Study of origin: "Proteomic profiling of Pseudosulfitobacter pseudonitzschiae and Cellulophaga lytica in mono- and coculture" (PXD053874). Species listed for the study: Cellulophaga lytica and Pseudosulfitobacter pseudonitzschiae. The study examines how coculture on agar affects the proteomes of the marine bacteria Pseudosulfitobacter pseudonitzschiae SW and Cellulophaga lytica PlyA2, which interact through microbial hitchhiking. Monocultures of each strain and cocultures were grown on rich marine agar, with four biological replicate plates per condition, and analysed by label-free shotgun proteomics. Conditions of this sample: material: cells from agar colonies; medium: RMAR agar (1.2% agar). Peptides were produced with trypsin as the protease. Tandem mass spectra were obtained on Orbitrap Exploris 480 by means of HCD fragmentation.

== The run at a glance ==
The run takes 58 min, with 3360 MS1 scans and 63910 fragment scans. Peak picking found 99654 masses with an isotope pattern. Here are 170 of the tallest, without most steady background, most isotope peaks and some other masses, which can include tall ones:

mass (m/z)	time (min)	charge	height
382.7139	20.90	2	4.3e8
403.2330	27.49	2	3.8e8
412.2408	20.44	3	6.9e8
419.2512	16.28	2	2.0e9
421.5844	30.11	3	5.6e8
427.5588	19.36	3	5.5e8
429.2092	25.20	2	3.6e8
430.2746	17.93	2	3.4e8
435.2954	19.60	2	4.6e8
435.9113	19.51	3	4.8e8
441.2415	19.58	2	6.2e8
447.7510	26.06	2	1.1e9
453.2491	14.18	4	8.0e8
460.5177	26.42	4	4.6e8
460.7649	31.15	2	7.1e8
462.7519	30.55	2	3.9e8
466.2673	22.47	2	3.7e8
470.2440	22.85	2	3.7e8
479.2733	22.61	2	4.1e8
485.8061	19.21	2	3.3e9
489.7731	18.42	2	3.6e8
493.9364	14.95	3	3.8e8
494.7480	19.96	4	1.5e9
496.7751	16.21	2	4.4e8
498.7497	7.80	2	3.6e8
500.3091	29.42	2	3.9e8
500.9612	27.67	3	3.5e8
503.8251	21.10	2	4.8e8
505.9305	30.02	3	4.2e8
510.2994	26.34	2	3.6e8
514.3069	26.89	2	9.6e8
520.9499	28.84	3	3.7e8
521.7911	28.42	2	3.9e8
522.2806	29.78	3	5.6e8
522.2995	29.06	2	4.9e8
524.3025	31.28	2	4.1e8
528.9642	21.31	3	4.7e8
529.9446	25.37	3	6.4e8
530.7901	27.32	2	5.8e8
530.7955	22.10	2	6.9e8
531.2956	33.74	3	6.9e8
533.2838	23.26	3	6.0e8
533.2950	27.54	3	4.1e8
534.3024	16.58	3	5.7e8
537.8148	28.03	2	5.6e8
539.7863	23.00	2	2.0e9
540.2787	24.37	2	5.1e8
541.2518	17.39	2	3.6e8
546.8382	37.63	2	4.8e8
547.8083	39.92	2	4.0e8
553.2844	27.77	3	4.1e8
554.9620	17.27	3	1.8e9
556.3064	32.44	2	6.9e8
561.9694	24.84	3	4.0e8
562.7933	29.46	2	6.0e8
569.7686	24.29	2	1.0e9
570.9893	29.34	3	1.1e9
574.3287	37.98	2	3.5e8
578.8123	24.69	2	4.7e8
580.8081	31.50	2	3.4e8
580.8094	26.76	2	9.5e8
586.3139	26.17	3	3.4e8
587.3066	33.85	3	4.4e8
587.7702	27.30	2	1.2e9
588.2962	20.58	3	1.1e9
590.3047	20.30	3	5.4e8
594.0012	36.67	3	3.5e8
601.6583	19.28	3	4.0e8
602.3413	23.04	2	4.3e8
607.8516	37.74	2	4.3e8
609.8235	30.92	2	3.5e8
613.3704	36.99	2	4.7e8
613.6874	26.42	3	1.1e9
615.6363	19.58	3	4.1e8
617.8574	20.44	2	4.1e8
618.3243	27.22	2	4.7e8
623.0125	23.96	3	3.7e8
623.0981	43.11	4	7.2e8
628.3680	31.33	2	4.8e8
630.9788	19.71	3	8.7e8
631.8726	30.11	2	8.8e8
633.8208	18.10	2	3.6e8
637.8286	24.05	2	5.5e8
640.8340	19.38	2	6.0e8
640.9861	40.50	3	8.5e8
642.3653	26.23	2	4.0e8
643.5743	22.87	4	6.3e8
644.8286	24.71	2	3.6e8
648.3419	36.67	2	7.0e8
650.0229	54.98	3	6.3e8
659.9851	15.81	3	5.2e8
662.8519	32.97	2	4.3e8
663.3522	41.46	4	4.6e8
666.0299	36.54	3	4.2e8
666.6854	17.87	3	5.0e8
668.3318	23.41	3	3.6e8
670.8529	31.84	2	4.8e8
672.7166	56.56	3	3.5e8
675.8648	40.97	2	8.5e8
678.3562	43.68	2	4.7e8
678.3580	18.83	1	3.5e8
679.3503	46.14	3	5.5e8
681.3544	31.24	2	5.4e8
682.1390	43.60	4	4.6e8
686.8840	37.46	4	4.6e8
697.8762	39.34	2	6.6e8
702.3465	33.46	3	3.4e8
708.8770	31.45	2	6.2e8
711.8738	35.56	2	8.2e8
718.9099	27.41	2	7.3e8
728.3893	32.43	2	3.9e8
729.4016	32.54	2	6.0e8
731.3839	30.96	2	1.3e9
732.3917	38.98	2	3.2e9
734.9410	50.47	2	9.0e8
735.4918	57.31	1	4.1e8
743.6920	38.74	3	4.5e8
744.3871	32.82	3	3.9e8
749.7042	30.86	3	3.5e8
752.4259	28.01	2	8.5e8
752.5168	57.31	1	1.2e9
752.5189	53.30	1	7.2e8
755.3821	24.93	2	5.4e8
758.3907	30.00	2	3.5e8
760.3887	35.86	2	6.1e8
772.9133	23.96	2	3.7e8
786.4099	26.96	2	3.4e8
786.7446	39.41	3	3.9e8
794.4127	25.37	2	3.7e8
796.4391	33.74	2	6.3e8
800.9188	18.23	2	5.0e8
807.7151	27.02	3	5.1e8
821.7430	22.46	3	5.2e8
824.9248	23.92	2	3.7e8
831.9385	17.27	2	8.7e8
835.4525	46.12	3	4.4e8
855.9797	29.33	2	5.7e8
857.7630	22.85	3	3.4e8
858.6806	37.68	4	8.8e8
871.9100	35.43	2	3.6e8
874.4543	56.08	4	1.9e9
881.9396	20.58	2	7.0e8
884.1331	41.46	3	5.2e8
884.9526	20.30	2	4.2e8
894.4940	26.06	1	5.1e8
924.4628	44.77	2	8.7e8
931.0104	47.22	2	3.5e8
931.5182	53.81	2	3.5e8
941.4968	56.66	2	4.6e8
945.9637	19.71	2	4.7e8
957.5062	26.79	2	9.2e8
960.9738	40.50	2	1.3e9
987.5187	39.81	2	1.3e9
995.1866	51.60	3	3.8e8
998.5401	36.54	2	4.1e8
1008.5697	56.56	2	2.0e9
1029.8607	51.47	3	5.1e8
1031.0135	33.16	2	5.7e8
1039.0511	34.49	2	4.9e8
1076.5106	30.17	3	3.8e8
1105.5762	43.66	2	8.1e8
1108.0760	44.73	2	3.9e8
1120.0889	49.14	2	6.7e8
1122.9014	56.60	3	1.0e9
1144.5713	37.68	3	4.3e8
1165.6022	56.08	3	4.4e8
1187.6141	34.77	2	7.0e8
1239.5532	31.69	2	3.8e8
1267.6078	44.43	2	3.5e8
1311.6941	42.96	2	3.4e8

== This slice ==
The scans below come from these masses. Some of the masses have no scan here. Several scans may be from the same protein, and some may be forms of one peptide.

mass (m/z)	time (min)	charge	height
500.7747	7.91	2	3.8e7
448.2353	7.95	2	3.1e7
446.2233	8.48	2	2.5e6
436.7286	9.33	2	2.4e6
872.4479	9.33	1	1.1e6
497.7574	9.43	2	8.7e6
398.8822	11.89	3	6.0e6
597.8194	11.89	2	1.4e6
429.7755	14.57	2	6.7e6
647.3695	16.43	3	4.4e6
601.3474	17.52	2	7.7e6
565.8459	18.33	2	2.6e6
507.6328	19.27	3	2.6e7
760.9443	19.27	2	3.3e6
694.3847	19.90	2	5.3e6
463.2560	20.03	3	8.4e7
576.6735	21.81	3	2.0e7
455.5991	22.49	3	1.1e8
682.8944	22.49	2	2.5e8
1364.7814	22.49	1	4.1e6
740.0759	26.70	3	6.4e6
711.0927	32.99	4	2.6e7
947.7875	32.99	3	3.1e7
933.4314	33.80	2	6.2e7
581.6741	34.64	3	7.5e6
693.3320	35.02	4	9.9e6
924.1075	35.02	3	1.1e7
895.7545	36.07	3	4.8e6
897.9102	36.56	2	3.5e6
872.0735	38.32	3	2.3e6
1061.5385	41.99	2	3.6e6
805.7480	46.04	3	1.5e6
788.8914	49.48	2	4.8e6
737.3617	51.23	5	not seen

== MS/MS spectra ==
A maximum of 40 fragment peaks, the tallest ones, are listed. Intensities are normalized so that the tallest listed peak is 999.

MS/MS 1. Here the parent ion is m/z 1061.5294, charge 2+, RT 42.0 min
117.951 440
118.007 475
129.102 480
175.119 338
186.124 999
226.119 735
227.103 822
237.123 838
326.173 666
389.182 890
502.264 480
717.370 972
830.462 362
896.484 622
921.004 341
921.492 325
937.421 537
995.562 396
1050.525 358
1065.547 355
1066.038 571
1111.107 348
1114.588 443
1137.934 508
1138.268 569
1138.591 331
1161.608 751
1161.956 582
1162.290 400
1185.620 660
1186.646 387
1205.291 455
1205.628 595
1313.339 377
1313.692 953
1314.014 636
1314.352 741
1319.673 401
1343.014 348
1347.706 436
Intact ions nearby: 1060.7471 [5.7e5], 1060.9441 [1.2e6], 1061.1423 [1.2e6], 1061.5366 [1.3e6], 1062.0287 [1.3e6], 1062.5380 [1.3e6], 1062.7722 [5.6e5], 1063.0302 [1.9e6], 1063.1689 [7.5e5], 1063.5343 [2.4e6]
Potential peptides: not identified

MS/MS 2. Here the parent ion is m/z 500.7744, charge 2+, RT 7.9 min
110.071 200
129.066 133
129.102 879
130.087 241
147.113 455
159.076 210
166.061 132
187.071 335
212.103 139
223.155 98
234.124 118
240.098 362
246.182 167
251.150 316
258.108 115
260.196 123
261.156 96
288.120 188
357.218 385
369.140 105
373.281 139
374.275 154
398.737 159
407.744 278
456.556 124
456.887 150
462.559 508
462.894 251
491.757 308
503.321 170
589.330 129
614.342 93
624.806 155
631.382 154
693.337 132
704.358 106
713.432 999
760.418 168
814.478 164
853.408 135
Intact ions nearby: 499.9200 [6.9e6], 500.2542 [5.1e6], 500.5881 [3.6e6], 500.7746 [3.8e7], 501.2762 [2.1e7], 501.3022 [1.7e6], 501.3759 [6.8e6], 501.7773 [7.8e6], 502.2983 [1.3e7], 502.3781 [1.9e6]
Potential peptides: {"DATPNGGIKK": "weak"}
Fragment matches: 147.113 (y1); 713.432 (y7); 357.218 (y7++); 814.478 (y8); 407.744 (y8++); 187.071 (b2); 288.120 (b3); 129.102 (y1-H2O); 130.087 (y1-NH3); 398.737 (y8-H2O++); 159.076 (a2)

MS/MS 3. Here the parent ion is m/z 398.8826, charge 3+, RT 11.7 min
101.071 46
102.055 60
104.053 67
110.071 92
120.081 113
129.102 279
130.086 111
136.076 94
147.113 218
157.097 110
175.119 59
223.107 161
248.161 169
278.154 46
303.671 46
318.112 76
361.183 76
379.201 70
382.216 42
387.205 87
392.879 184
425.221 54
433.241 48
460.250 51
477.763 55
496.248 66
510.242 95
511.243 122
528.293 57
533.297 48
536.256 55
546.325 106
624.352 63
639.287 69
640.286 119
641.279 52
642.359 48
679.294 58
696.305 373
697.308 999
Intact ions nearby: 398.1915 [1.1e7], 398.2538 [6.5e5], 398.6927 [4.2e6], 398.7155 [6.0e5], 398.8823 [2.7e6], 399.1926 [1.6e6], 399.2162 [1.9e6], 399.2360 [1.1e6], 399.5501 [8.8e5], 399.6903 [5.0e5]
Potential peptides: {"ELRDKQFMK": "very strong"}
Fragment matches: 147.113 (y1); 278.154 (y2); 425.221 (y3); 533.297 (y8++); 642.359 (b5); 129.102 (y1-H2O); 130.086 (y1-NH3); 536.256 (y4-NH3); 496.248 (b4-H2O); 624.352 (b5-H2O); 102.055 (a1); 392.879 (precursor-H2O+++); 528.293 (internal RDKQ); 101.071 (immonium Q); 104.053 (immonium M); 120.081 (immonium F)
Probably co-isolated: VGEMMTK (2+, m/z 398.19): 157.097 (b2); 248.161 (y2); 379.201 (y3); 510.242 (y4); 639.287 (y5); 696.305 (y6)

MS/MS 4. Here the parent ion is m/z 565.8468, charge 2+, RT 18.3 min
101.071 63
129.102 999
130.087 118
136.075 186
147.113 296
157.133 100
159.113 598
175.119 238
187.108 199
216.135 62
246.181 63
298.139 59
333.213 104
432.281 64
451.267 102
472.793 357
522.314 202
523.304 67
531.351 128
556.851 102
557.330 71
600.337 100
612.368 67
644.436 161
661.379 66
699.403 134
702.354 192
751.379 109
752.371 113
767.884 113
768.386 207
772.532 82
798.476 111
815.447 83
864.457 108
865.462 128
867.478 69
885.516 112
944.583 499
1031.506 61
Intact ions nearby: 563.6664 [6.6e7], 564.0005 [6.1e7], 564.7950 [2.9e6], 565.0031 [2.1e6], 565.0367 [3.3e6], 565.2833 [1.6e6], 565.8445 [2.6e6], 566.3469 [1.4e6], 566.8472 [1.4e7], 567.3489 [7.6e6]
Potential peptides: {"SVGDKIVVSVK": "very strong"}
Fragment matches: 147.113 (y1); 246.181 (y2); 333.213 (y3); 432.281 (y4); 531.351 (y5); 644.436 (y6); 772.532 (y7); 944.583 (y9); 472.793 (y9++); 187.108 (b2); 600.337 (b6); 699.403 (b7); 798.476 (b8); 885.516 (b9); 129.102 (y1-H2O); 130.087 (y1-NH3); 159.113 (a2); 216.135 (a3); 557.330 (precursor-NH3++)

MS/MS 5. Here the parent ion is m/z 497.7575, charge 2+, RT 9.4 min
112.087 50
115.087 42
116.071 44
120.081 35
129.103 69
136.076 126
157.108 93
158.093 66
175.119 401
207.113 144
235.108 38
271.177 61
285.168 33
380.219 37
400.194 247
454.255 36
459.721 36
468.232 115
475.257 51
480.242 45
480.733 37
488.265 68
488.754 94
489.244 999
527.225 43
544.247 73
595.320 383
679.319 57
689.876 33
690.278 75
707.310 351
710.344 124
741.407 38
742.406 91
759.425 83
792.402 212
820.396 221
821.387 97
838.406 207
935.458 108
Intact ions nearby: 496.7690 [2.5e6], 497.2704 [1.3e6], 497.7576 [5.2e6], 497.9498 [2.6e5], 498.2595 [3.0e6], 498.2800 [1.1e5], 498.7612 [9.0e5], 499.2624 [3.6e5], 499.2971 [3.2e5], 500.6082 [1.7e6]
Potential peptides: {"RQDGSYIR": "very strong"}
Fragment matches: 175.119 (y1); 595.320 (y5); 710.344 (y6); 838.406 (y7); 285.168 (b2); 400.194 (b3); 544.247 (b5); 707.310 (b6); 820.396 (b7); 157.108 (y1-H2O); 158.093 (y1-NH3); 271.177 (y2-NH3); 821.387 (y7-NH3); 527.225 (b5-NH3); 690.278 (b6-NH3); 679.319 (a6); 792.402 (a7); 488.754 (precursor-H2O++); 489.244 (precursor-NH3++); 112.087 (immonium R-NH3); 136.076 (immonium Y)

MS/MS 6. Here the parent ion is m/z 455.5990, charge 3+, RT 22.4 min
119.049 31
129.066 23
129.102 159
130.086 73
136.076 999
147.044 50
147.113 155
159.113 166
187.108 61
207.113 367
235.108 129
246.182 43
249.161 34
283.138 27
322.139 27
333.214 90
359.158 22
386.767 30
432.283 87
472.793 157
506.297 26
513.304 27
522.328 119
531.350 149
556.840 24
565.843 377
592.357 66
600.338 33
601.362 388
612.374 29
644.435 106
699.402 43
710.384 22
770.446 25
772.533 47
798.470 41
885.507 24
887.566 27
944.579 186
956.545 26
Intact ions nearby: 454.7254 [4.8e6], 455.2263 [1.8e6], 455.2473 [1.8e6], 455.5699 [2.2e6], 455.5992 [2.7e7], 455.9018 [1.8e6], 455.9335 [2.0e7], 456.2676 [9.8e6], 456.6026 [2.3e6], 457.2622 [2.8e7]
Compared with scan 4, this peptide measures about 234.10 Da heavier. Recurring here: scan 4's y2, y3, y4, y5, y6, y7, y9 and y9++.
Potential peptides: {"YASVGDKIVVSVK": "very strong"}
Fragment matches: 147.113 (y1); 246.182 (y2); 333.214 (y3); 432.283 (y4); 531.350 (y5); 644.435 (y6); 772.533 (y7); 386.767 (y7++); 887.566 (y8); 944.579 (y9); 472.793 (y9++); 522.328 (y10++); 565.843 (y11++); 601.362 (y12++); 235.108 (b2); 322.139 (b3); 129.102 (y1-H2O); 130.086 (y1-NH3); 556.840 (y11-H2O++); 592.357 (y12-H2O++); 207.113 (a2); 159.113 (internal SV-CO); 187.108 (internal SV); 359.158 (internal SVGD); 136.076 (immonium Y)

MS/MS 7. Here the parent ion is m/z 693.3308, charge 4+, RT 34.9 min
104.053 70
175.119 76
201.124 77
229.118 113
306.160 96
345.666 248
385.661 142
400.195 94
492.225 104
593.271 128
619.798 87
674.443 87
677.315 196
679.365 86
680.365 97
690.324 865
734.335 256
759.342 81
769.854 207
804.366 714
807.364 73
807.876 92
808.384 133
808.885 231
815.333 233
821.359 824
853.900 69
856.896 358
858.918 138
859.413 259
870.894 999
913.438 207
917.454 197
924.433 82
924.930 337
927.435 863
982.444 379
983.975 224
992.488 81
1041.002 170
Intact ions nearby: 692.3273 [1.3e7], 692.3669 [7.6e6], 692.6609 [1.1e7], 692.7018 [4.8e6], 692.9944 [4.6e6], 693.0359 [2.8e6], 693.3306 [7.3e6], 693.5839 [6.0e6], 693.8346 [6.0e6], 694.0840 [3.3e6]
Potential peptides: {"RQDGSYIRFDDNACVLLNPTGEMR": "strong"}
Fragment matches: 175.119 (y1); 306.160 (y2); 492.225 (y4); 593.271 (y5); 690.324 (y6); 345.666 (y6++); 804.366 (y7); 917.454 (y8); 400.195 (b3); 619.798 (b10++); 677.315 (b11++); 734.335 (b12++); 769.854 (b13++); 821.359 (b14++); 870.894 (b15++); 927.435 (b16++); 983.975 (b17++); 1041.002 (b18++); 104.053 (immonium M)

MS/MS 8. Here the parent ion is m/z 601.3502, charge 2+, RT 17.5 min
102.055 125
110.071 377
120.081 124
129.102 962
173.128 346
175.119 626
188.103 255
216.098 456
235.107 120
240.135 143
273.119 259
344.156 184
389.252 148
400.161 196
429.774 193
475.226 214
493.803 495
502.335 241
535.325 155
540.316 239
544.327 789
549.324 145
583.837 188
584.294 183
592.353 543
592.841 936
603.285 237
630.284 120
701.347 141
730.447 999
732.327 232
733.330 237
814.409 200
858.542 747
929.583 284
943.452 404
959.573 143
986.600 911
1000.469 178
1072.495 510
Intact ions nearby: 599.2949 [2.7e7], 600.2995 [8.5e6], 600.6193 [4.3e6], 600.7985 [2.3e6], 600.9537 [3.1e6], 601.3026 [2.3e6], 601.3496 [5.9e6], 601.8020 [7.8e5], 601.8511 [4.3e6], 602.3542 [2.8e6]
Potential peptides: {"NTGAKEVLTIR": "very strong"}
Fragment matches: 175.119 (y1); 389.252 (y3); 502.335 (y4); 730.447 (y6); 858.542 (y7); 429.774 (y7++); 929.583 (y8); 986.600 (y9); 493.803 (y9++); 544.327 (y10++); 216.098 (b2); 273.119 (b3); 344.156 (b4); 535.325 (y10-H2O++); 188.103 (a2); 592.841 (precursor-NH3++); 102.055 (immonium E)

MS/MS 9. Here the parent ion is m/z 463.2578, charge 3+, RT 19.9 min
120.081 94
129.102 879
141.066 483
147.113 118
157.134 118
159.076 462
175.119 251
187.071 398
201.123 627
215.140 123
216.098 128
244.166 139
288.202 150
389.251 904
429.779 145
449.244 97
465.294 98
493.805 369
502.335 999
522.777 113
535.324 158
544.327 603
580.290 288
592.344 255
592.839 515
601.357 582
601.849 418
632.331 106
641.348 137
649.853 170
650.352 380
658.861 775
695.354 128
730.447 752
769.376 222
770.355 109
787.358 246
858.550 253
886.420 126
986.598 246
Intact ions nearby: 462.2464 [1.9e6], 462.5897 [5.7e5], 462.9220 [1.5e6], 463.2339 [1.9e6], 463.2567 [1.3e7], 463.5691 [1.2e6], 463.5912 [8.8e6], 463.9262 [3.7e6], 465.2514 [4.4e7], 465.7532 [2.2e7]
Compared with scan 8, the neutral mass is about 186.07 Da heavier. Shared peaks include that scan's y3, y4, y6, y7, y7++, y9, y9++ and y10++.
Potential peptides: {"ADNTGAKEVLTIR": "very strong"}
Fragment matches: 175.119 (y1); 288.202 (y2); 389.251 (y3); 502.335 (y4); 730.447 (y6); 858.550 (y7); 429.779 (y7++); 465.294 (y8++); 986.598 (y9); 493.805 (y9++); 544.327 (y10++); 658.861 (y12++); 187.071 (b2); 787.358 (b8); 886.420 (b9); 535.324 (y10-H2O++); 592.344 (y11-H2O++); 592.839 (y11-NH3++); 649.853 (y12-H2O++); 650.352 (y12-NH3++); 159.076 (a2); 215.140 (internal LT); 216.098 (internal NT)

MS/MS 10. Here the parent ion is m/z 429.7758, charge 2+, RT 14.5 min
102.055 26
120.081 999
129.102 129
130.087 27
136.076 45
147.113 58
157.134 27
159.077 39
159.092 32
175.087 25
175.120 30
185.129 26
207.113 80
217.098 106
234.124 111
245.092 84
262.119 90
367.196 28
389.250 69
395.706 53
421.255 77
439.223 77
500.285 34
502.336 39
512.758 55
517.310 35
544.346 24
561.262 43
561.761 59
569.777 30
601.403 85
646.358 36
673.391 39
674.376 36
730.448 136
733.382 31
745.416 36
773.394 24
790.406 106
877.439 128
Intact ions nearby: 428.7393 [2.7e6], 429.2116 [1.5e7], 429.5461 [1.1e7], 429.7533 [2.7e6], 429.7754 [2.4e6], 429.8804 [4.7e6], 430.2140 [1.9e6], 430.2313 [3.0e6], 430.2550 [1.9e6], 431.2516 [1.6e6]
Compared with scan 8, the neutral mass is about 343.15 Da lighter. Recurring here: scan 8's y1, y3, y4 and y6.
Potential peptides: {"KEVLTIR": "strong"}
Fragment matches: 175.120 (y1); 389.250 (y3); 502.336 (y4); 601.403 (y5); 730.448 (y6); 421.255 (precursor-NH3++); 102.055 (immonium E)

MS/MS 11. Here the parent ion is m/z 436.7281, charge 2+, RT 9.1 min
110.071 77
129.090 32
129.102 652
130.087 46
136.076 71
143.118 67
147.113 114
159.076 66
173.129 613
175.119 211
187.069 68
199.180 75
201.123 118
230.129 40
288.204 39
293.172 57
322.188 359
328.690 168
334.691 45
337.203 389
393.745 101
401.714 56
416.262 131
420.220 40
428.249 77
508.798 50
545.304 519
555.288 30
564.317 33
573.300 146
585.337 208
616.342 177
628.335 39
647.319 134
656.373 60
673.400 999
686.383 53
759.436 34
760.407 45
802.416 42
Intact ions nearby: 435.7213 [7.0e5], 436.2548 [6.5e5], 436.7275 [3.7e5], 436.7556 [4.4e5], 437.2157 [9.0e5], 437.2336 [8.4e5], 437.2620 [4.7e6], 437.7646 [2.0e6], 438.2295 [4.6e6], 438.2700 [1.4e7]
Potential peptides: {"DATPNGGIK": "strong"}
Fragment matches: 147.113 (y1); 585.337 (y6); 293.172 (y6++); 686.383 (y7); 187.069 (b2); 129.102 (y1-H2O); 130.087 (y1-NH3); 334.691 (y7-H2O++); 159.076 (a2)

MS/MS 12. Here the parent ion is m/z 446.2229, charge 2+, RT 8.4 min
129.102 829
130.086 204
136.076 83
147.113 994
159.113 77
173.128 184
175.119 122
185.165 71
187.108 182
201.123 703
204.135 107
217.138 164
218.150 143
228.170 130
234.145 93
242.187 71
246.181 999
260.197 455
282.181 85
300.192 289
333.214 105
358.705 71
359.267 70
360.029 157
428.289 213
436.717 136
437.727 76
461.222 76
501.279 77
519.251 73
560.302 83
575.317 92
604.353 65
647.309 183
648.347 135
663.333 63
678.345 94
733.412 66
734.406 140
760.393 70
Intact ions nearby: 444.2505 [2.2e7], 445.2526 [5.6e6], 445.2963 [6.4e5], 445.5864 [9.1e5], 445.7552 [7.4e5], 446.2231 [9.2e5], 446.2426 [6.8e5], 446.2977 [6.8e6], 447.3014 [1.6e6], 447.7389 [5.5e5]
Potential peptides: {"MLQQESR": "strong"}
Fragment matches: 175.119 (y1); 519.251 (y4); 647.309 (y5); 760.393 (y6); 217.138 (a2)

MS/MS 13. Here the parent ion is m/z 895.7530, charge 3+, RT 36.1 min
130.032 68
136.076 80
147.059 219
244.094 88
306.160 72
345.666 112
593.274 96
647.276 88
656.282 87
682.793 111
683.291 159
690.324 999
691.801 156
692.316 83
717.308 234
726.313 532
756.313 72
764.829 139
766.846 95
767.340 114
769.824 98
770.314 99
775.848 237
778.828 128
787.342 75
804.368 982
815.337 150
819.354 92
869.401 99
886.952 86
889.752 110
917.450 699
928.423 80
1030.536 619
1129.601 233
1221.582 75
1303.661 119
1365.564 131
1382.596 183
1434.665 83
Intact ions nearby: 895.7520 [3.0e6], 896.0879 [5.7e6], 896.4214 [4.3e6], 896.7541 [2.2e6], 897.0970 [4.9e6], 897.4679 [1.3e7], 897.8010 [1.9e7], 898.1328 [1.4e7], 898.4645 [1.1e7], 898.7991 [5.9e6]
Relative to scan 7, this peptide measures about 85.06 Da lighter. The peaks in common include that scan's y2, y5, y6, y6++, y7 and y8. Moved by the same mass, divided by the ion's charge: scan 7's b12++ to 691.801, b14++ to 778.828 (b13++ here).
Potential peptides: {"QDGSYIRFDDNAC[+71.0371]VLLNPTGEMR": "strong"}
Fragment matches: 306.160 (y2); 593.274 (y5); 690.324 (y6); 345.666 (y6++); 804.368 (y7); 917.450 (y8); 1030.536 (y9); 1129.601 (y10); 1303.661 (y11); 1221.582 (y21++); 244.094 (b2); 656.282 (b11++); 1382.596 (b12); 691.801 (b12++); 778.828 (b13++); 787.342 (y7-NH3); 647.276 (b6-NH3); 1365.564 (b12-NH3); 682.793 (b12-H2O++); 683.291 (b12-NH3++); 769.824 (b13-H2O++); 770.314 (b13-NH3++); 819.354 (b14-H2O++); 889.752 (precursor-H2O+++); 136.076 (immonium Y)

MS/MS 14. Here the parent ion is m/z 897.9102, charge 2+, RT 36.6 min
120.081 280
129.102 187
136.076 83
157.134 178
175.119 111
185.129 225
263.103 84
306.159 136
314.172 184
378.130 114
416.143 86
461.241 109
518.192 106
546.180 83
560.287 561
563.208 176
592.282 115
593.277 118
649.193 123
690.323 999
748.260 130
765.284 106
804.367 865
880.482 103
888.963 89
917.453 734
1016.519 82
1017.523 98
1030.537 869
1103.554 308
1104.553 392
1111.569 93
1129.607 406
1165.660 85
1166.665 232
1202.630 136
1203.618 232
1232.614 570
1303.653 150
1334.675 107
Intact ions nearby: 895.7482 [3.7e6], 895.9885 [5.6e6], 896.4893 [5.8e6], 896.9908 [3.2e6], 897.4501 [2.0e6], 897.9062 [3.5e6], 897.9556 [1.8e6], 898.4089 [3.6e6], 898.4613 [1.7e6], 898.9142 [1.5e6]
Against scan 7, this peptide measures about 975.49 Da lighter. The peaks in common include scan 7's y1, y2, y5, y6, y7 and y8.
Potential peptides: {"FDDNACVLLNPTGEMR": "strong"}
Fragment matches: 175.119 (y1); 306.159 (y2); 593.277 (y5); 690.323 (y6); 804.367 (y7); 917.453 (y8); 1030.537 (y9); 1129.607 (y10); 1232.614 (y11); 1303.653 (y12); 263.103 (b2); 378.130 (b3); 563.208 (b5); 765.284 (b7); 546.180 (b5-NH3); 649.193 (b6-NH3); 748.260 (b7-NH3); 416.143 (internal DDNA); 120.081 (immonium F)

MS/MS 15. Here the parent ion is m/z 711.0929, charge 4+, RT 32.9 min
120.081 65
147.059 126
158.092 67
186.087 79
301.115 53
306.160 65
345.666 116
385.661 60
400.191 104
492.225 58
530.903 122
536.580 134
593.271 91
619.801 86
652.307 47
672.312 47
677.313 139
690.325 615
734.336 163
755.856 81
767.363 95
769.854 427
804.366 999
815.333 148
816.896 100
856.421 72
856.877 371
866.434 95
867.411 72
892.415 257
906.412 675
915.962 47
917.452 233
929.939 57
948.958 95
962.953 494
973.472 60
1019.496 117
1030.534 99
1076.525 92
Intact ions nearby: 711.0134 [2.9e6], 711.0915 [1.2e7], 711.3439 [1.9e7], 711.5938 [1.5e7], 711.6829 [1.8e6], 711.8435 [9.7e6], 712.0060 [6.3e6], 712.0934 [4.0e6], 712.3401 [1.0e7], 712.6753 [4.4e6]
Relative to scan 7, this peptide measures about 71.05 Da heavier. Recurring here: that scan's b13++, y2, y4, y5, y6, y6++, y7 and y8. Shifted by that mass, divided by the ion's charge: that scan's b14++ to 856.877, b15++ to 906.412, b16++ to 962.953, b17++ to 1019.496, b18++ to 1076.525.
Potential peptides: {"RQDGSYIRFDDNAC[+71.0371]VLLNPTGEMR": "strong"}
Fragment matches: 306.160 (y2); 492.225 (y4); 593.271 (y5); 690.325 (y6); 345.666 (y6++); 804.366 (y7); 917.452 (y8); 1030.534 (y9); 400.191 (b3); 619.801 (b10++); 677.313 (b11++); 734.336 (b12++); 769.854 (b13++); 856.877 (b14++); 906.412 (b15++); 962.953 (b16++); 1019.496 (b17++); 1076.525 (b18++); 158.092 (y1-NH3); 672.312 (y6-H2O); 186.087 (internal NA); 301.115 (internal QDG); 120.081 (immonium F)

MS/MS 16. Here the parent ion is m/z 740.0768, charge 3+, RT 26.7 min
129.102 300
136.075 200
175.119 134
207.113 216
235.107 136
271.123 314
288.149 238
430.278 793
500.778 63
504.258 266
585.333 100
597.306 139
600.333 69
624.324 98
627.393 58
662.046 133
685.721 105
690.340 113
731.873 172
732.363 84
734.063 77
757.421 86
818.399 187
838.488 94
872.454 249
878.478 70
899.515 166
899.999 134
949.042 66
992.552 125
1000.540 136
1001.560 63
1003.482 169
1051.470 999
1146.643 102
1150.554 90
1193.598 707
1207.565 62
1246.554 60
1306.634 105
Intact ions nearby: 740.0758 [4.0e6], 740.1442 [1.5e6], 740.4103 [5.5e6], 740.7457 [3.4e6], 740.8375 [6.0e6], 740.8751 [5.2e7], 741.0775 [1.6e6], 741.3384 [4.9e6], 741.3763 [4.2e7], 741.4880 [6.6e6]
Compared with scan 6, the neutral mass is about 853.43 Da heavier. Recurring here: scan 6's b2. Moved by the same mass, divided by the ion's charge: that scan's y1 to 1000.540 (y10 here), y9++ to 899.515 (y18++ here), y10++ to 949.042 (y19++ here), y11++ to 992.552 (y20++ here).
Potential peptides: {"YASVGDKIVVSVKDATPNGGIK": "strong"}
Fragment matches: 585.333 (y6); 757.421 (y8); 872.454 (y9); 1000.540 (y10); 500.778 (y10++); 899.515 (y18++); 949.042 (y19++); 992.552 (y20++); 685.721 (y21+++); 235.107 (b2); 129.102 (y1-H2O); 207.113 (a2); 734.063 (precursor-H2O+++); 136.075 (immonium Y)
Probably co-isolated: MRPSMYIGDVGVR (2+, m/z 740.88): 175.119 (y1); 288.149 (b2); 430.278 (y4); 878.478 (y8); 1051.470 (b9); 1193.598 (y11); 1207.565 (b11); 1306.634 (b12)

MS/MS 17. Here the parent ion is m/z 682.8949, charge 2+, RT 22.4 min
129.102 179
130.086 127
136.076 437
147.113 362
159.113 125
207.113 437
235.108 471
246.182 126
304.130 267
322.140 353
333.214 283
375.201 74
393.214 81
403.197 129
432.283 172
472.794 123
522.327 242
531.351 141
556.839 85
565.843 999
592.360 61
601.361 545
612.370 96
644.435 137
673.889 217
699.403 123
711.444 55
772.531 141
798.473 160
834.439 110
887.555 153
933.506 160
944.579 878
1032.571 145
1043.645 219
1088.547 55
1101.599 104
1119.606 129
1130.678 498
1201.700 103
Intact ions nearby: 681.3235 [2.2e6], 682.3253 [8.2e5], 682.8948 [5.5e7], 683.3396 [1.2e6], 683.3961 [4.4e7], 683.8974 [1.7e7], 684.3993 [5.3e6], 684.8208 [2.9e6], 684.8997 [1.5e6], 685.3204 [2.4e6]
Same neutral mass as scan 6, in a different charge state and at about the same time. Shared peaks include that scan's y6, y7, y8, y9, y9++, y10++, y11++ and y12++.
Potential peptides: {"YASVGDKIVVSVK": "very strong"}
Fragment matches: 147.113 (y1); 246.182 (y2); 333.214 (y3); 432.283 (y4); 531.351 (y5); 644.435 (y6); 772.531 (y7); 887.555 (y8); 944.579 (y9); 472.794 (y9++); 1043.645 (y10); 522.327 (y10++); 1130.678 (y11); 565.843 (y11++); 601.361 (y12++); 235.108 (b2); 322.140 (b3); 834.439 (b8); 933.506 (b9); 1032.571 (b10); 1119.606 (b11); 129.102 (y1-H2O); 130.086 (y1-NH3); 556.839 (y11-H2O++); 592.360 (y12-H2O++); 304.130 (b3-H2O); 403.197 (b4-H2O); 1101.599 (b11-H2O); 207.113 (a2); 673.889 (precursor-H2O++); 136.076 (immonium Y)

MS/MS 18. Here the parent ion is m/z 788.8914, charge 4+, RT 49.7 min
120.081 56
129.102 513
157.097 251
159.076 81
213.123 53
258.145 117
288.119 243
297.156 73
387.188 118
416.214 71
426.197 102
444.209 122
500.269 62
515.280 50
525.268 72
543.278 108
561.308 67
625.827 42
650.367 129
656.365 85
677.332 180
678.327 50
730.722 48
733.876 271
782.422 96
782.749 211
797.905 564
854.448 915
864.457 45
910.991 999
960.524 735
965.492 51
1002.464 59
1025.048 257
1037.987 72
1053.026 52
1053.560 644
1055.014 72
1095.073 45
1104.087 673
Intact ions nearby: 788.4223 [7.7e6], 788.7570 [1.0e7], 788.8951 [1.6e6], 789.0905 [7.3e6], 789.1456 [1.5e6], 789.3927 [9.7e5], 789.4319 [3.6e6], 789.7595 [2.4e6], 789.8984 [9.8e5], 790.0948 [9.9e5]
Potential peptides: {"AHNLTEQLNDVTAHAEMQAITSAANFLGGK": "weak"}
Fragment matches: 864.457 (y9); 965.492 (y10); 1002.464 (b18++); 1037.987 (b19++); 129.102 (y1-H2O); 120.081 (immonium F)

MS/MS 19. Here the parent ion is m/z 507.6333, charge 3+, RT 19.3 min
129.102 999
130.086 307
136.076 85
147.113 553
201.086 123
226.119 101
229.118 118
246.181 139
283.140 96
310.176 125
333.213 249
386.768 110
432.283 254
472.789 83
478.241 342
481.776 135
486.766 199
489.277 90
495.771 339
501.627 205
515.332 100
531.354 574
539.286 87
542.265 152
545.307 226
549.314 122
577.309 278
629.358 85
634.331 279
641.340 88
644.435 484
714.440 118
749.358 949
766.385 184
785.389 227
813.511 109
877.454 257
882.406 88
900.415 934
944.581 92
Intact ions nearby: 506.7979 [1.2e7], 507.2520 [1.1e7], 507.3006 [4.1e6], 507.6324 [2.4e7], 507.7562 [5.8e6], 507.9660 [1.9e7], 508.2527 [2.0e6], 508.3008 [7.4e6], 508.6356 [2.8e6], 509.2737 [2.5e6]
Compared with scan 17, this peptide measures about 156.10 Da heavier. The peaks in common include that scan's y1, y2, y3, y4, y5, y6, y9 and y9++. Moved by the same mass: that scan's b3 to 478.241 (b4 here).
Potential peptides: {"RYASVGDKIVVSVK": "very strong"}
Fragment matches: 147.113 (y1); 246.181 (y2); 333.213 (y3); 432.283 (y4); 531.354 (y5); 644.435 (y6); 386.768 (y7++); 944.581 (y9); 472.789 (y9++); 478.241 (b4); 577.309 (b5); 634.331 (b6); 749.358 (b7); 877.454 (b8); 495.771 (b9++); 545.307 (b10++); 129.102 (y1-H2O); 130.086 (y1-NH3); 486.766 (b9-H2O++); 549.314 (a5); 501.627 (precursor-H2O+++); 136.076 (immonium Y)

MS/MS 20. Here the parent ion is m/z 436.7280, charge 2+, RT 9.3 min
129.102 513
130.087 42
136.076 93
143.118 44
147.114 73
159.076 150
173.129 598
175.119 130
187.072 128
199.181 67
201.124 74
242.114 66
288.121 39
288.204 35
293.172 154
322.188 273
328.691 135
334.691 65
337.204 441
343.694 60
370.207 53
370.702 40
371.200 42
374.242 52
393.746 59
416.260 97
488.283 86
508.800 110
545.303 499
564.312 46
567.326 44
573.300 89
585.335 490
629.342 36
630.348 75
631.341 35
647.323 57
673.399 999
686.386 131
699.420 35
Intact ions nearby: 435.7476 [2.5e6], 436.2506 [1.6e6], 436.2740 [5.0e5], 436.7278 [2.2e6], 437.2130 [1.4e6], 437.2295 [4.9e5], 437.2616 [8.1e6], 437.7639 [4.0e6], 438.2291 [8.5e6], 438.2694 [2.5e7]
The same precursor as scan 11 and at about the same time. The peaks in common include that scan's b2, y1, y6, y6++ and y7.
Potential peptides: {"DATPNGGIK": "very strong"}
Fragment matches: 147.114 (y1); 374.242 (y4); 488.283 (y5); 585.335 (y6); 293.172 (y6++); 686.386 (y7); 343.694 (y7++); 187.072 (b2); 288.121 (b3); 129.102 (y1-H2O); 130.087 (y1-NH3); 334.691 (y7-H2O++); 370.207 (y8-H2O++); 370.702 (y8-NH3++); 159.076 (a2)

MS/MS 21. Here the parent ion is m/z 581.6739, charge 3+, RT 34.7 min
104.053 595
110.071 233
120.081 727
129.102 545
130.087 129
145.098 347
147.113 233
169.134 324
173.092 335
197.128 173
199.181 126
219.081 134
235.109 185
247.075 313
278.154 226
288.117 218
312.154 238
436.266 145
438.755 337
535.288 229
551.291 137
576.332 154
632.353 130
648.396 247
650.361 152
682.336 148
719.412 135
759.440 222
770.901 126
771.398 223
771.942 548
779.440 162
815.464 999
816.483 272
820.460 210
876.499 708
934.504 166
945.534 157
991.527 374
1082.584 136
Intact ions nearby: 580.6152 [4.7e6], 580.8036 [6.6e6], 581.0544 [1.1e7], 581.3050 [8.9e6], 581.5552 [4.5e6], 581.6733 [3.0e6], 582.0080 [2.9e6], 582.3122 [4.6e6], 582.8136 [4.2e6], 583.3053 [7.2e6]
Potential peptides: {"ISGGLLEKEASELLKR": "strong"}
Fragment matches: 816.483 (y7); 945.534 (y8); 771.942 (y14++); 815.464 (y15++)
Probably co-isolated: MDVAHKVPVDFFNTAIKEMK (4+, m/z 580.80): 147.113 (y1); 247.075 (b2); 278.154 (y2); 535.288 (y4); 682.336 (b6); 719.412 (y6); 820.460 (y7); 934.504 (y8)

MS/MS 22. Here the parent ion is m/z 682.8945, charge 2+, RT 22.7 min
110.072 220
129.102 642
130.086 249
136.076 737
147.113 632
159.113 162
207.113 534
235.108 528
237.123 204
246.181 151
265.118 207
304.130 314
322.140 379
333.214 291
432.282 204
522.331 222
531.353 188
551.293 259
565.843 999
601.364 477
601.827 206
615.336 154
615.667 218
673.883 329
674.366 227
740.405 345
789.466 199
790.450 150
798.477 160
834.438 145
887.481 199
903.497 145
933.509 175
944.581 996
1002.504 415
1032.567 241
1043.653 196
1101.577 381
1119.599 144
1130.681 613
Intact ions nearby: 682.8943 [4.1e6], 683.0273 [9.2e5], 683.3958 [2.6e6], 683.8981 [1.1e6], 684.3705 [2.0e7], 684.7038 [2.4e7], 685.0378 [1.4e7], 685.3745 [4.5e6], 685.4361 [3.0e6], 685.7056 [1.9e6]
Same neutral mass as scan 6, at another charge and at about the same time. Recurring here: scan 6's y2, y3, y4, y5, y9, y10++, y11++ and y12++.
Potential peptides: {"YASVGDKIVVSVK": "very strong"}
Fragment matches: 147.113 (y1); 246.181 (y2); 333.214 (y3); 432.282 (y4); 531.353 (y5); 944.581 (y9); 1043.653 (y10); 522.331 (y10++); 1130.681 (y11); 565.843 (y11++); 601.364 (y12++); 235.108 (b2); 322.140 (b3); 834.438 (b8); 933.509 (b9); 1032.567 (b10); 1119.599 (b11); 129.102 (y1-H2O); 130.086 (y1-NH3); 304.130 (b3-H2O); 207.113 (a2); 673.883 (precursor-H2O++); 136.076 (immonium Y)
Probably co-isolated: YTVDFHNTLQK (2+, m/z 683.35): 265.118 (b2); 740.405 (y6); 887.481 (y7); 1002.504 (y8); 1101.577 (y9)

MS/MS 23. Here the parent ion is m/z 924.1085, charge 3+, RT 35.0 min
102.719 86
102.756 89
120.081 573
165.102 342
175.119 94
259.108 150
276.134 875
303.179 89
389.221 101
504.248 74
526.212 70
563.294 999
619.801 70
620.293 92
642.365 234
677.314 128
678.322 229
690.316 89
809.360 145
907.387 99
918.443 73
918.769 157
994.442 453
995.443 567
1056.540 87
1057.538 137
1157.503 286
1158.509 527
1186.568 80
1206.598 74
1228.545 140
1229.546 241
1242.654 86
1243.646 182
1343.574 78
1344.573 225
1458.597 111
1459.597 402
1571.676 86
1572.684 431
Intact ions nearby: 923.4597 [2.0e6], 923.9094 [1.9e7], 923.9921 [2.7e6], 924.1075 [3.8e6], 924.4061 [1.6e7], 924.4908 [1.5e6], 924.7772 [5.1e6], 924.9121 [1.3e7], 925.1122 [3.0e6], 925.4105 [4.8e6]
Same neutral mass as scan 7, in a different charge state and at about the same time. Recurring here: that scan's b10++, b11++, y1 and y6.
Potential peptides: {"RQDGSYIRFDDNACVLLNPTGEMR": "weak"}
Fragment matches: 175.119 (y1); 690.316 (y6); 619.801 (b10++); 677.314 (b11++); 918.443 (precursor-NH3+++); 120.081 (immonium F); 918.769 (precursor-NH3+++ iso1)

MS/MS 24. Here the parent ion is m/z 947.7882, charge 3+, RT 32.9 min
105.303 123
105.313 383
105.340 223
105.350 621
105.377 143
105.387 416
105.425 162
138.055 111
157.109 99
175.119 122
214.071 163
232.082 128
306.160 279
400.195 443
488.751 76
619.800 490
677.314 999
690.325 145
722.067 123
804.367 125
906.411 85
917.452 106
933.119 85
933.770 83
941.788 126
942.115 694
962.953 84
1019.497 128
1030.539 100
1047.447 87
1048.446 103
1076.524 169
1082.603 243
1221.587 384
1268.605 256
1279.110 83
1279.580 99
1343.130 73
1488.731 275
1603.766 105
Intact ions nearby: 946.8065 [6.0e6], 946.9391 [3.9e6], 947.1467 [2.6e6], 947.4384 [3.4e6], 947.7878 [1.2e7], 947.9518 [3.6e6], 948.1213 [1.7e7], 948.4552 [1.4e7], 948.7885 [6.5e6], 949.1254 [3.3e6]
Same neutral mass as scan 15, in a different charge state and at about the same time. Shared peaks include that scan's b16++, b17++, b18++, y2, y6, y7, y8 and y9.
Potential peptides: {"RQDGSYIRFDDNAC[+71.0371]VLLNPTGEMR": "strong"}
Fragment matches: 175.119 (y1); 306.160 (y2); 690.325 (y6); 804.367 (y7); 917.452 (y8); 1030.539 (y9); 1488.731 (y13); 1603.766 (y14); 1221.587 (y21++); 1343.130 (y23++); 400.195 (b3); 488.751 (b8++); 619.800 (b10++); 677.314 (b11++); 906.411 (b15++); 962.953 (b16++); 1019.497 (b17++); 1076.524 (b18++); 1268.605 (b22++); 157.109 (y1-H2O); 941.788 (precursor-H2O+++); 942.115 (precursor-NH3+++)

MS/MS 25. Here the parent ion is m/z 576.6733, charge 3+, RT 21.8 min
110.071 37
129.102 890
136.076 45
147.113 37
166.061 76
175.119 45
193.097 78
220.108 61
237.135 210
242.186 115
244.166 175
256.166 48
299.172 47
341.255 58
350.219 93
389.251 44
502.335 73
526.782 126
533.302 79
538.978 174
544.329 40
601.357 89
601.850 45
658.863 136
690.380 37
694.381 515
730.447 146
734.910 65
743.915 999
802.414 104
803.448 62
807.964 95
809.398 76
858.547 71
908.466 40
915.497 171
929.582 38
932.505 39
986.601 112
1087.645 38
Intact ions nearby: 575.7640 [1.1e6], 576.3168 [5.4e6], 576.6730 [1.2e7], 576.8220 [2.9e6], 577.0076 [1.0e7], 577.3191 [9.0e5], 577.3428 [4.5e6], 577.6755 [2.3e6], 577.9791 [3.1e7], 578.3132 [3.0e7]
Against scan 9, this peptide measures about 340.25 Da heavier. Shared peaks include scan 9's y1, y3, y4, y6, y7, y9, y10++ and y12++.
Potential peptides: {"LKVADNTGAKEVLTIR": "very strong"}
Fragment matches: 175.119 (y1); 389.251 (y3); 502.335 (y4); 730.447 (y6); 858.547 (y7); 929.582 (y8); 986.601 (y9); 1087.645 (y10); 544.329 (y10++); 658.863 (y12++); 694.381 (y13++); 743.915 (y14++); 807.964 (y15++); 538.978 (y15+++); 242.186 (b2); 341.255 (b3); 734.910 (y14-H2O++)
Probably co-isolated: VHIVNMDVPK (2+, m/z 576.32): 147.113 (y1); 237.135 (b2); 244.166 (y2); 350.219 (b3); 802.414 (y7); 809.398 (b7); 908.466 (b8); 915.497 (y8)

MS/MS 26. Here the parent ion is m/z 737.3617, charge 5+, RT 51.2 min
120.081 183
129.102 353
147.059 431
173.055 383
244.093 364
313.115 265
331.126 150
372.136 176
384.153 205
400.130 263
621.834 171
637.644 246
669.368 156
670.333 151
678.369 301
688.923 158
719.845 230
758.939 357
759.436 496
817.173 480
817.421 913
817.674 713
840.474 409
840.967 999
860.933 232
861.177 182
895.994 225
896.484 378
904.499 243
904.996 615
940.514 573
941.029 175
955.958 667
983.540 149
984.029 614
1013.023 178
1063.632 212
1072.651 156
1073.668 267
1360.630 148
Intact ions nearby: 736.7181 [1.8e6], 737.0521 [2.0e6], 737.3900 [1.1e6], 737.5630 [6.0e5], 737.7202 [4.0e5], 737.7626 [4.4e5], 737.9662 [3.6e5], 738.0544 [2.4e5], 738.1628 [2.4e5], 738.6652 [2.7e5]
Potential peptides: unassigned

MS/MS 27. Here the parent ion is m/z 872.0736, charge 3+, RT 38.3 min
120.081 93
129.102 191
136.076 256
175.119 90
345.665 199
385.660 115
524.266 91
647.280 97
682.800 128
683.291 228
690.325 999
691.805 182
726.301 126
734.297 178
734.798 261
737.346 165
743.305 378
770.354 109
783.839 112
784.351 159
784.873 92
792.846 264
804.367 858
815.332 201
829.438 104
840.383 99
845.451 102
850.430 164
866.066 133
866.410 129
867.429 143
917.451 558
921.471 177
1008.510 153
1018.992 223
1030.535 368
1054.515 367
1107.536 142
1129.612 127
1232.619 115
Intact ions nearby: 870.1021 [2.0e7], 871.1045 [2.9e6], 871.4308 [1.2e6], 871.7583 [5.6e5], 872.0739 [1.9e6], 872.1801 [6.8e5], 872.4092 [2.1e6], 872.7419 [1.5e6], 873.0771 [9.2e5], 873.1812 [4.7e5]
Compared with scan 13, the neutral mass is about 71.04 Da lighter. Shared peaks include that scan's b12++, y6, y6++, y7, y8, y9 and y10. Shifted by that mass, divided by the ion's charge: scan 13's b13++ to 743.305, y11 to 1232.619.
Potential peptides: {"QDGSYIRFDDNACVLLNPTGEMR": "strong"}
Fragment matches: 175.119 (y1); 690.325 (y6); 345.665 (y6++); 804.367 (y7); 917.451 (y8); 1030.535 (y9); 1129.612 (y10); 1232.619 (y11); 691.805 (b12++); 743.305 (b13++); 792.846 (b14++); 647.280 (b11-H2O++); 682.800 (b12-H2O++); 683.291 (b12-NH3++); 734.297 (b13-H2O++); 734.798 (b13-NH3++); 783.839 (b14-H2O++); 840.383 (b15-H2O++); 866.066 (precursor-H2O+++); 866.410 (precursor-NH3+++); 120.081 (immonium F); 136.076 (immonium Y)

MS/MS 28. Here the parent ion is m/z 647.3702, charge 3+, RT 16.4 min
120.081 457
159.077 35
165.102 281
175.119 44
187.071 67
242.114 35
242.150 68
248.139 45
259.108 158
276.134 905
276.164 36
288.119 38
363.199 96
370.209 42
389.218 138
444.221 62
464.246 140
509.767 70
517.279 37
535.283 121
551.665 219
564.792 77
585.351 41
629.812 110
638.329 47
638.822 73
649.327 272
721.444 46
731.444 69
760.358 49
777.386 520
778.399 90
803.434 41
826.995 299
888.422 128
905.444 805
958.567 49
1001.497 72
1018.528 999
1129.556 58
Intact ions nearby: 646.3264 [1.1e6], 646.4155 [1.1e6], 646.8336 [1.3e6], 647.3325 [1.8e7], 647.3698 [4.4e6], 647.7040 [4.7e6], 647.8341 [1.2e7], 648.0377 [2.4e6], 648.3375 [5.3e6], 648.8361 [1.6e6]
Compared with scan 20, the neutral mass is about 1067.65 Da heavier. Shared peaks include that scan's b2 and b3. Moved by the same mass, divided by the ion's charge: scan 20's y6++ to 826.995 (y17++ here).
Potential peptides: {"DATPNGGIKKGAVSTAVVVR": "strong"}
Fragment matches: 175.119 (y1); 731.444 (y7); 958.567 (y10); 721.444 (y15++); 826.995 (y17++); 551.665 (y17+++); 585.351 (y18+++); 187.071 (b2); 288.119 (b3); 159.077 (a2)
Probably co-isolated: FQIQQNATSTR (2+, m/z 647.33): 276.134 (b2); 276.164 (y2); 363.199 (y3); 389.218 (b3); 464.246 (y4); 517.279 (b4); 535.283 (y5); 649.327 (y6); 777.386 (y7); 905.444 (y8); 1018.528 (y9)

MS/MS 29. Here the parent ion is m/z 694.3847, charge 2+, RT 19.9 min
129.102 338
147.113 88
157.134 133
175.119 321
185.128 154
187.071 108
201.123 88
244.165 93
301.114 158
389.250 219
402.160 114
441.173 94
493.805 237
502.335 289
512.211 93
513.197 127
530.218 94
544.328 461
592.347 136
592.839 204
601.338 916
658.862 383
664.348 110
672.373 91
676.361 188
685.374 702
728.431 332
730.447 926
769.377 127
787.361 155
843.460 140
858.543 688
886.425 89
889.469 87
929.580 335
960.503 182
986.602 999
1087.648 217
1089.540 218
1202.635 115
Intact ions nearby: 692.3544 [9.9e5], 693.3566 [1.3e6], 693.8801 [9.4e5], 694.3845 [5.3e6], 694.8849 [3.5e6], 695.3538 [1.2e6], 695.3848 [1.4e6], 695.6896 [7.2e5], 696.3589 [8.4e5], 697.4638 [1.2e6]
Same neutral mass as scan 9, in a different charge state and at about the same time. Shared peaks include scan 9's y3, y4, y6, y7, y9, y9++, y10++ and y12++.
Potential peptides: {"ADNTGAKEVLTIR": "very strong"}
Fragment matches: 175.119 (y1); 389.250 (y3); 502.335 (y4); 730.447 (y6); 858.543 (y7); 929.580 (y8); 986.602 (y9); 493.805 (y9++); 1087.648 (y10); 544.328 (y10++); 658.862 (y12++); 187.071 (b2); 301.114 (b3); 402.160 (b4); 530.218 (b6); 787.361 (b8); 886.425 (b9); 592.347 (y11-H2O++); 592.839 (y11-NH3++); 441.173 (b5-H2O); 512.211 (b6-H2O); 513.197 (b6-NH3); 685.374 (precursor-H2O++)

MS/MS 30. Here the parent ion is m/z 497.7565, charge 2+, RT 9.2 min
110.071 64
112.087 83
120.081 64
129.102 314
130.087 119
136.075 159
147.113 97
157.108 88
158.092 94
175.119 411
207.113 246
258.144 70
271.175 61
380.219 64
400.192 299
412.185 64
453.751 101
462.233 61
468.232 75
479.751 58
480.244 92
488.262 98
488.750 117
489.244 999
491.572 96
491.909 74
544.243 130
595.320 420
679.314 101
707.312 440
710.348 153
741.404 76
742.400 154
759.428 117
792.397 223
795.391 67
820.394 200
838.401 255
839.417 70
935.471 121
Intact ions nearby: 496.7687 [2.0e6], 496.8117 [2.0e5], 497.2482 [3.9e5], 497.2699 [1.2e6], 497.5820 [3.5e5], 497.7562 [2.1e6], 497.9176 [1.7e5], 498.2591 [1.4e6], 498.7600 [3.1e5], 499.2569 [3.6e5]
Same precursor as scan 5 and at about the same time. The peaks in common include that scan's b3, b5, b6, b7, y1, y5, y6 and y7.
Potential peptides: {"RQDGSYIR": "very strong"}
Fragment matches: 175.119 (y1); 595.320 (y5); 710.348 (y6); 838.401 (y7); 400.192 (b3); 544.243 (b5); 707.312 (b6); 820.394 (b7); 157.108 (y1-H2O); 158.092 (y1-NH3); 271.175 (y2-NH3); 679.314 (a6); 792.397 (a7); 488.750 (precursor-H2O++); 489.244 (precursor-NH3++); 112.087 (immonium R-NH3); 136.075 (immonium Y)

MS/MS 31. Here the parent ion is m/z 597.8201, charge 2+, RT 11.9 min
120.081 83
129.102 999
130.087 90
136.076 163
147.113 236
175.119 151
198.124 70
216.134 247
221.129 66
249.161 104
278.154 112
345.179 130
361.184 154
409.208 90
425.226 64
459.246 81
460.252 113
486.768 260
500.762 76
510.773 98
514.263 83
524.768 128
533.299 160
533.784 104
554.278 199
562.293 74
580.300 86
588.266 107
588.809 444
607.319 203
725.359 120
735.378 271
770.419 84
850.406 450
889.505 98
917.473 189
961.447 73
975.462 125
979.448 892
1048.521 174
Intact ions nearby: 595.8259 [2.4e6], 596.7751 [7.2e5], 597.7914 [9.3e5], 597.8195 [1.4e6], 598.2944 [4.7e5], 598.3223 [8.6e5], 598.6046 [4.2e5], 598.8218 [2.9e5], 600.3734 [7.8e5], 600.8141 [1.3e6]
The same neutral mass as scan 3, in a different charge state and at about the same time. Shared peaks include that scan's y1, y2, y3 and y8++.
Potential peptides: {"ELRDKQFMK": "very strong"}
Fragment matches: 147.113 (y1); 278.154 (y2); 425.226 (y3); 533.299 (y8++); 514.263 (b4); 770.419 (b6); 459.246 (b7++); 1048.521 (b8); 524.768 (b8++); 129.102 (y1-H2O); 130.087 (y1-NH3); 588.809 (precursor-H2O++); 120.081 (immonium F)
Probably co-isolated: SKEDQFVGER (2+, m/z 597.79): 175.119 (y1); 216.134 (b2); 345.179 (b3); 361.184 (y3); 460.252 (y4); 588.266 (b5); 607.319 (y5); 735.378 (y6); 850.406 (y7); 979.448 (y8)

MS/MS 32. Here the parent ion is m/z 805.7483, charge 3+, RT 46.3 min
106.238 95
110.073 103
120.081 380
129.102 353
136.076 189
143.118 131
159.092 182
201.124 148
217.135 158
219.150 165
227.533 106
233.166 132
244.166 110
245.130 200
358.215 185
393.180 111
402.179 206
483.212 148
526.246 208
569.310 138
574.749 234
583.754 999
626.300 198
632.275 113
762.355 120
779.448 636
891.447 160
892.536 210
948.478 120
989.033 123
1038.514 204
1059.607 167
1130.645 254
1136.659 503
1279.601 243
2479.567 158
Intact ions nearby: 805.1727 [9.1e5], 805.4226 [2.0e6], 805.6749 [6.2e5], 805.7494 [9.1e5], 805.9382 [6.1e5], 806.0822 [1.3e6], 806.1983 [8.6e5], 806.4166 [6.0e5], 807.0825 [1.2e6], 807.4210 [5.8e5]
Potential peptides: {"NSHNVNHFTDIPFLPIQFFK": "strong"}
Fragment matches: 569.310 (y4); 779.448 (y6); 892.536 (y7); 1136.659 (y9); 402.179 (b7++); 526.246 (b9++); 583.754 (b10++); 1279.601 (b11); 762.355 (b13++); 129.102 (y1-H2O); 393.180 (b7-H2O++); 574.749 (b10-H2O++); 217.135 (internal PF-CO); 245.130 (internal PF); 358.215 (internal IPF); 110.073 (immonium H); 120.081 (immonium F)

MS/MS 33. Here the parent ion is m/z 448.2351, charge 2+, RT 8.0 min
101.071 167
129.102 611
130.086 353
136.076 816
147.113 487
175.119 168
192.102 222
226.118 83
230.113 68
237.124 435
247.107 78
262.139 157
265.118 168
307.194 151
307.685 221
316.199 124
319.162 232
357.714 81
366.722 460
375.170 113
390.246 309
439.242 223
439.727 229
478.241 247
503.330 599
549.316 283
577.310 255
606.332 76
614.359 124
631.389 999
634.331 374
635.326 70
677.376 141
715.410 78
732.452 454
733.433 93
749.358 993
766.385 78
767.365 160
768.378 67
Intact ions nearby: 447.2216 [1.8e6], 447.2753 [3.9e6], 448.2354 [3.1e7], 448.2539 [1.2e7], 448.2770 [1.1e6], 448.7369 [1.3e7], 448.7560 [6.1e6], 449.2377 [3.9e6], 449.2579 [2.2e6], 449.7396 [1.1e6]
Against scan 19, this peptide measures about 625.42 Da lighter. Recurring here: that scan's b4, b5, b6, b7 and y1. Moved by the same mass: scan 19's y9 to 319.162 (y3 here).
Potential peptides: {"RYASVGDK": "very strong"}
Fragment matches: 147.113 (y1); 262.139 (y2); 319.162 (y3); 478.241 (b4); 577.310 (b5); 634.331 (b6); 749.358 (b7); 129.102 (y1-H2O); 130.086 (y1-NH3); 549.316 (a5); 606.332 (a6); 136.076 (immonium Y)

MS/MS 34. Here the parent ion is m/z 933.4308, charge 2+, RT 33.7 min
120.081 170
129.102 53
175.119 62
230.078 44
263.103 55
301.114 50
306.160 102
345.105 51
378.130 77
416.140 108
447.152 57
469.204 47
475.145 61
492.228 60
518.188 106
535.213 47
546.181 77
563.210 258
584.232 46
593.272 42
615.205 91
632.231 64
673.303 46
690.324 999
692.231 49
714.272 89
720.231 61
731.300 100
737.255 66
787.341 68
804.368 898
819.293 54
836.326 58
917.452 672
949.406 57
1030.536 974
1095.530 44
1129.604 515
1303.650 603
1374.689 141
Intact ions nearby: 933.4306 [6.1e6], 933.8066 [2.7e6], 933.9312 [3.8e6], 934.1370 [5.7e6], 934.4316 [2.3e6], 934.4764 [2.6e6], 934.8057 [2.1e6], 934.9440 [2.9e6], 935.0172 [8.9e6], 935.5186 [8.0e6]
Relative to scan 14, this peptide measures about 71.04 Da heavier. Shared peaks include that scan's y1, y2, y5, y6, y7, y8, y9 and y10. Shifted by that mass: that scan's b7 to 836.326, y11 to 1303.650, y12 to 1374.689.
Potential peptides: {"FDDNAC[+71.0371]VLLNPTGEMR": "strong"}
Fragment matches: 175.119 (y1); 306.160 (y2); 492.228 (y4); 593.272 (y5); 690.324 (y6); 804.368 (y7); 917.452 (y8); 1030.536 (y9); 1129.604 (y10); 1303.650 (y11); 1374.689 (y12); 263.103 (b2); 378.130 (b3); 563.210 (b5); 737.255 (b6); 836.326 (b7); 949.406 (b8); 673.303 (y6-NH3); 787.341 (y7-NH3); 475.145 (b4-NH3); 546.181 (b5-NH3); 720.231 (b6-NH3); 819.293 (b7-NH3); 535.213 (a5); 230.078 (internal DN); 301.114 (internal DNA); 345.105 (internal DDN); 416.140 (internal DDNA); 120.081 (immonium F)

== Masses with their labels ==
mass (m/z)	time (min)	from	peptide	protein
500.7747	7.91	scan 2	DATPNGGIKK (only a guess)	rplN, if the peptide is right
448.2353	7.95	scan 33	RYASVGDK	rplN
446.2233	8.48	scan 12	MLQQESR	rplN
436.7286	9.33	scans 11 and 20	DATPNGGIK	rplN
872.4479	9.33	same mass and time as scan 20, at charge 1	DATPNGGIK	rplN
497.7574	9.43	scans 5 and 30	RQDGSYIR	rplN
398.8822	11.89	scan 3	ELRDKQFMK	rplN
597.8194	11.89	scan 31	ELRDKQFMK	rplN
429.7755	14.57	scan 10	KEVLTIR	rplN
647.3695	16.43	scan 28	DATPNGGIKKGAVSTAVVVR	rplN
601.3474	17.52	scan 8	NTGAKEVLTIR	rplN
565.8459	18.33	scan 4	SVGDKIVVSVK	rplN
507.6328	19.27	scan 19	RYASVGDKIVVSVK	rplN
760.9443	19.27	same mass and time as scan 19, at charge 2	RYASVGDKIVVSVK	rplN
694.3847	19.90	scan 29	ADNTGAKEVLTIR	rplN
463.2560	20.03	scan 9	ADNTGAKEVLTIR	rplN
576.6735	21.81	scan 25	LKVADNTGAKEVLTIR	rplN
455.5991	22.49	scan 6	YASVGDKIVVSVK	rplN
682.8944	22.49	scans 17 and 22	YASVGDKIVVSVK	rplN
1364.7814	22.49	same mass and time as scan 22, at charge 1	YASVGDKIVVSVK	rplN
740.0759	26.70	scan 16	YASVGDKIVVSVKDATPNGGIK	rplN
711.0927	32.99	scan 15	RQDGSYIRFDDNAC[+71.0371]VLLNPTGEMR	rplN
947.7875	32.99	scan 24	RQDGSYIRFDDNAC[+71.0371]VLLNPTGEMR	rplN
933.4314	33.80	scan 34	FDDNAC[+71.0371]VLLNPTGEMR	rplN
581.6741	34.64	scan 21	ISGGLLEKEASELLKR	tadA
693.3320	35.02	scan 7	RQDGSYIRFDDNACVLLNPTGEMR	rplN
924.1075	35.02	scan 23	RQDGSYIRFDDNACVLLNPTGEMR (uncertain)	rplN, if the peptide is right
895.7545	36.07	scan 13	QDGSYIRFDDNAC[+71.0371]VLLNPTGEMR	rplN
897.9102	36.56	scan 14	FDDNACVLLNPTGEMR	rplN
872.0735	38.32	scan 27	QDGSYIRFDDNACVLLNPTGEMR	rplN
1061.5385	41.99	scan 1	unknown	-
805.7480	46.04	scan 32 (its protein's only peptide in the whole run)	NSHNVNHFTDIPFLPIQFFK	Putative acyl protein synthase/acyl-CoA reductase-like protein (F0RDH6) (rests on one peptide)
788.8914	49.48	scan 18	AHNLTEQLNDVTAHAEMQAITSAANFLGGK (uncertain)	tadA, if the peptide is right
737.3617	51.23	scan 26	unknown	-

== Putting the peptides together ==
- Scans 3, 4, 5, 6, 7, 8, 9, 10, 11, 12, 13, 14, 15, 16, 17, 19, 20, 22, 24, 25, 27, 28, 29, 30, 31, 33 and 34: 17 peptides of Large ribosomal subunit protein uL14 (rplN, F0RF02). These scans cover residues 1-23, 31-64, 71-94 and 105-113 of its 122 residues. Scans 2 and 23 may belong here too.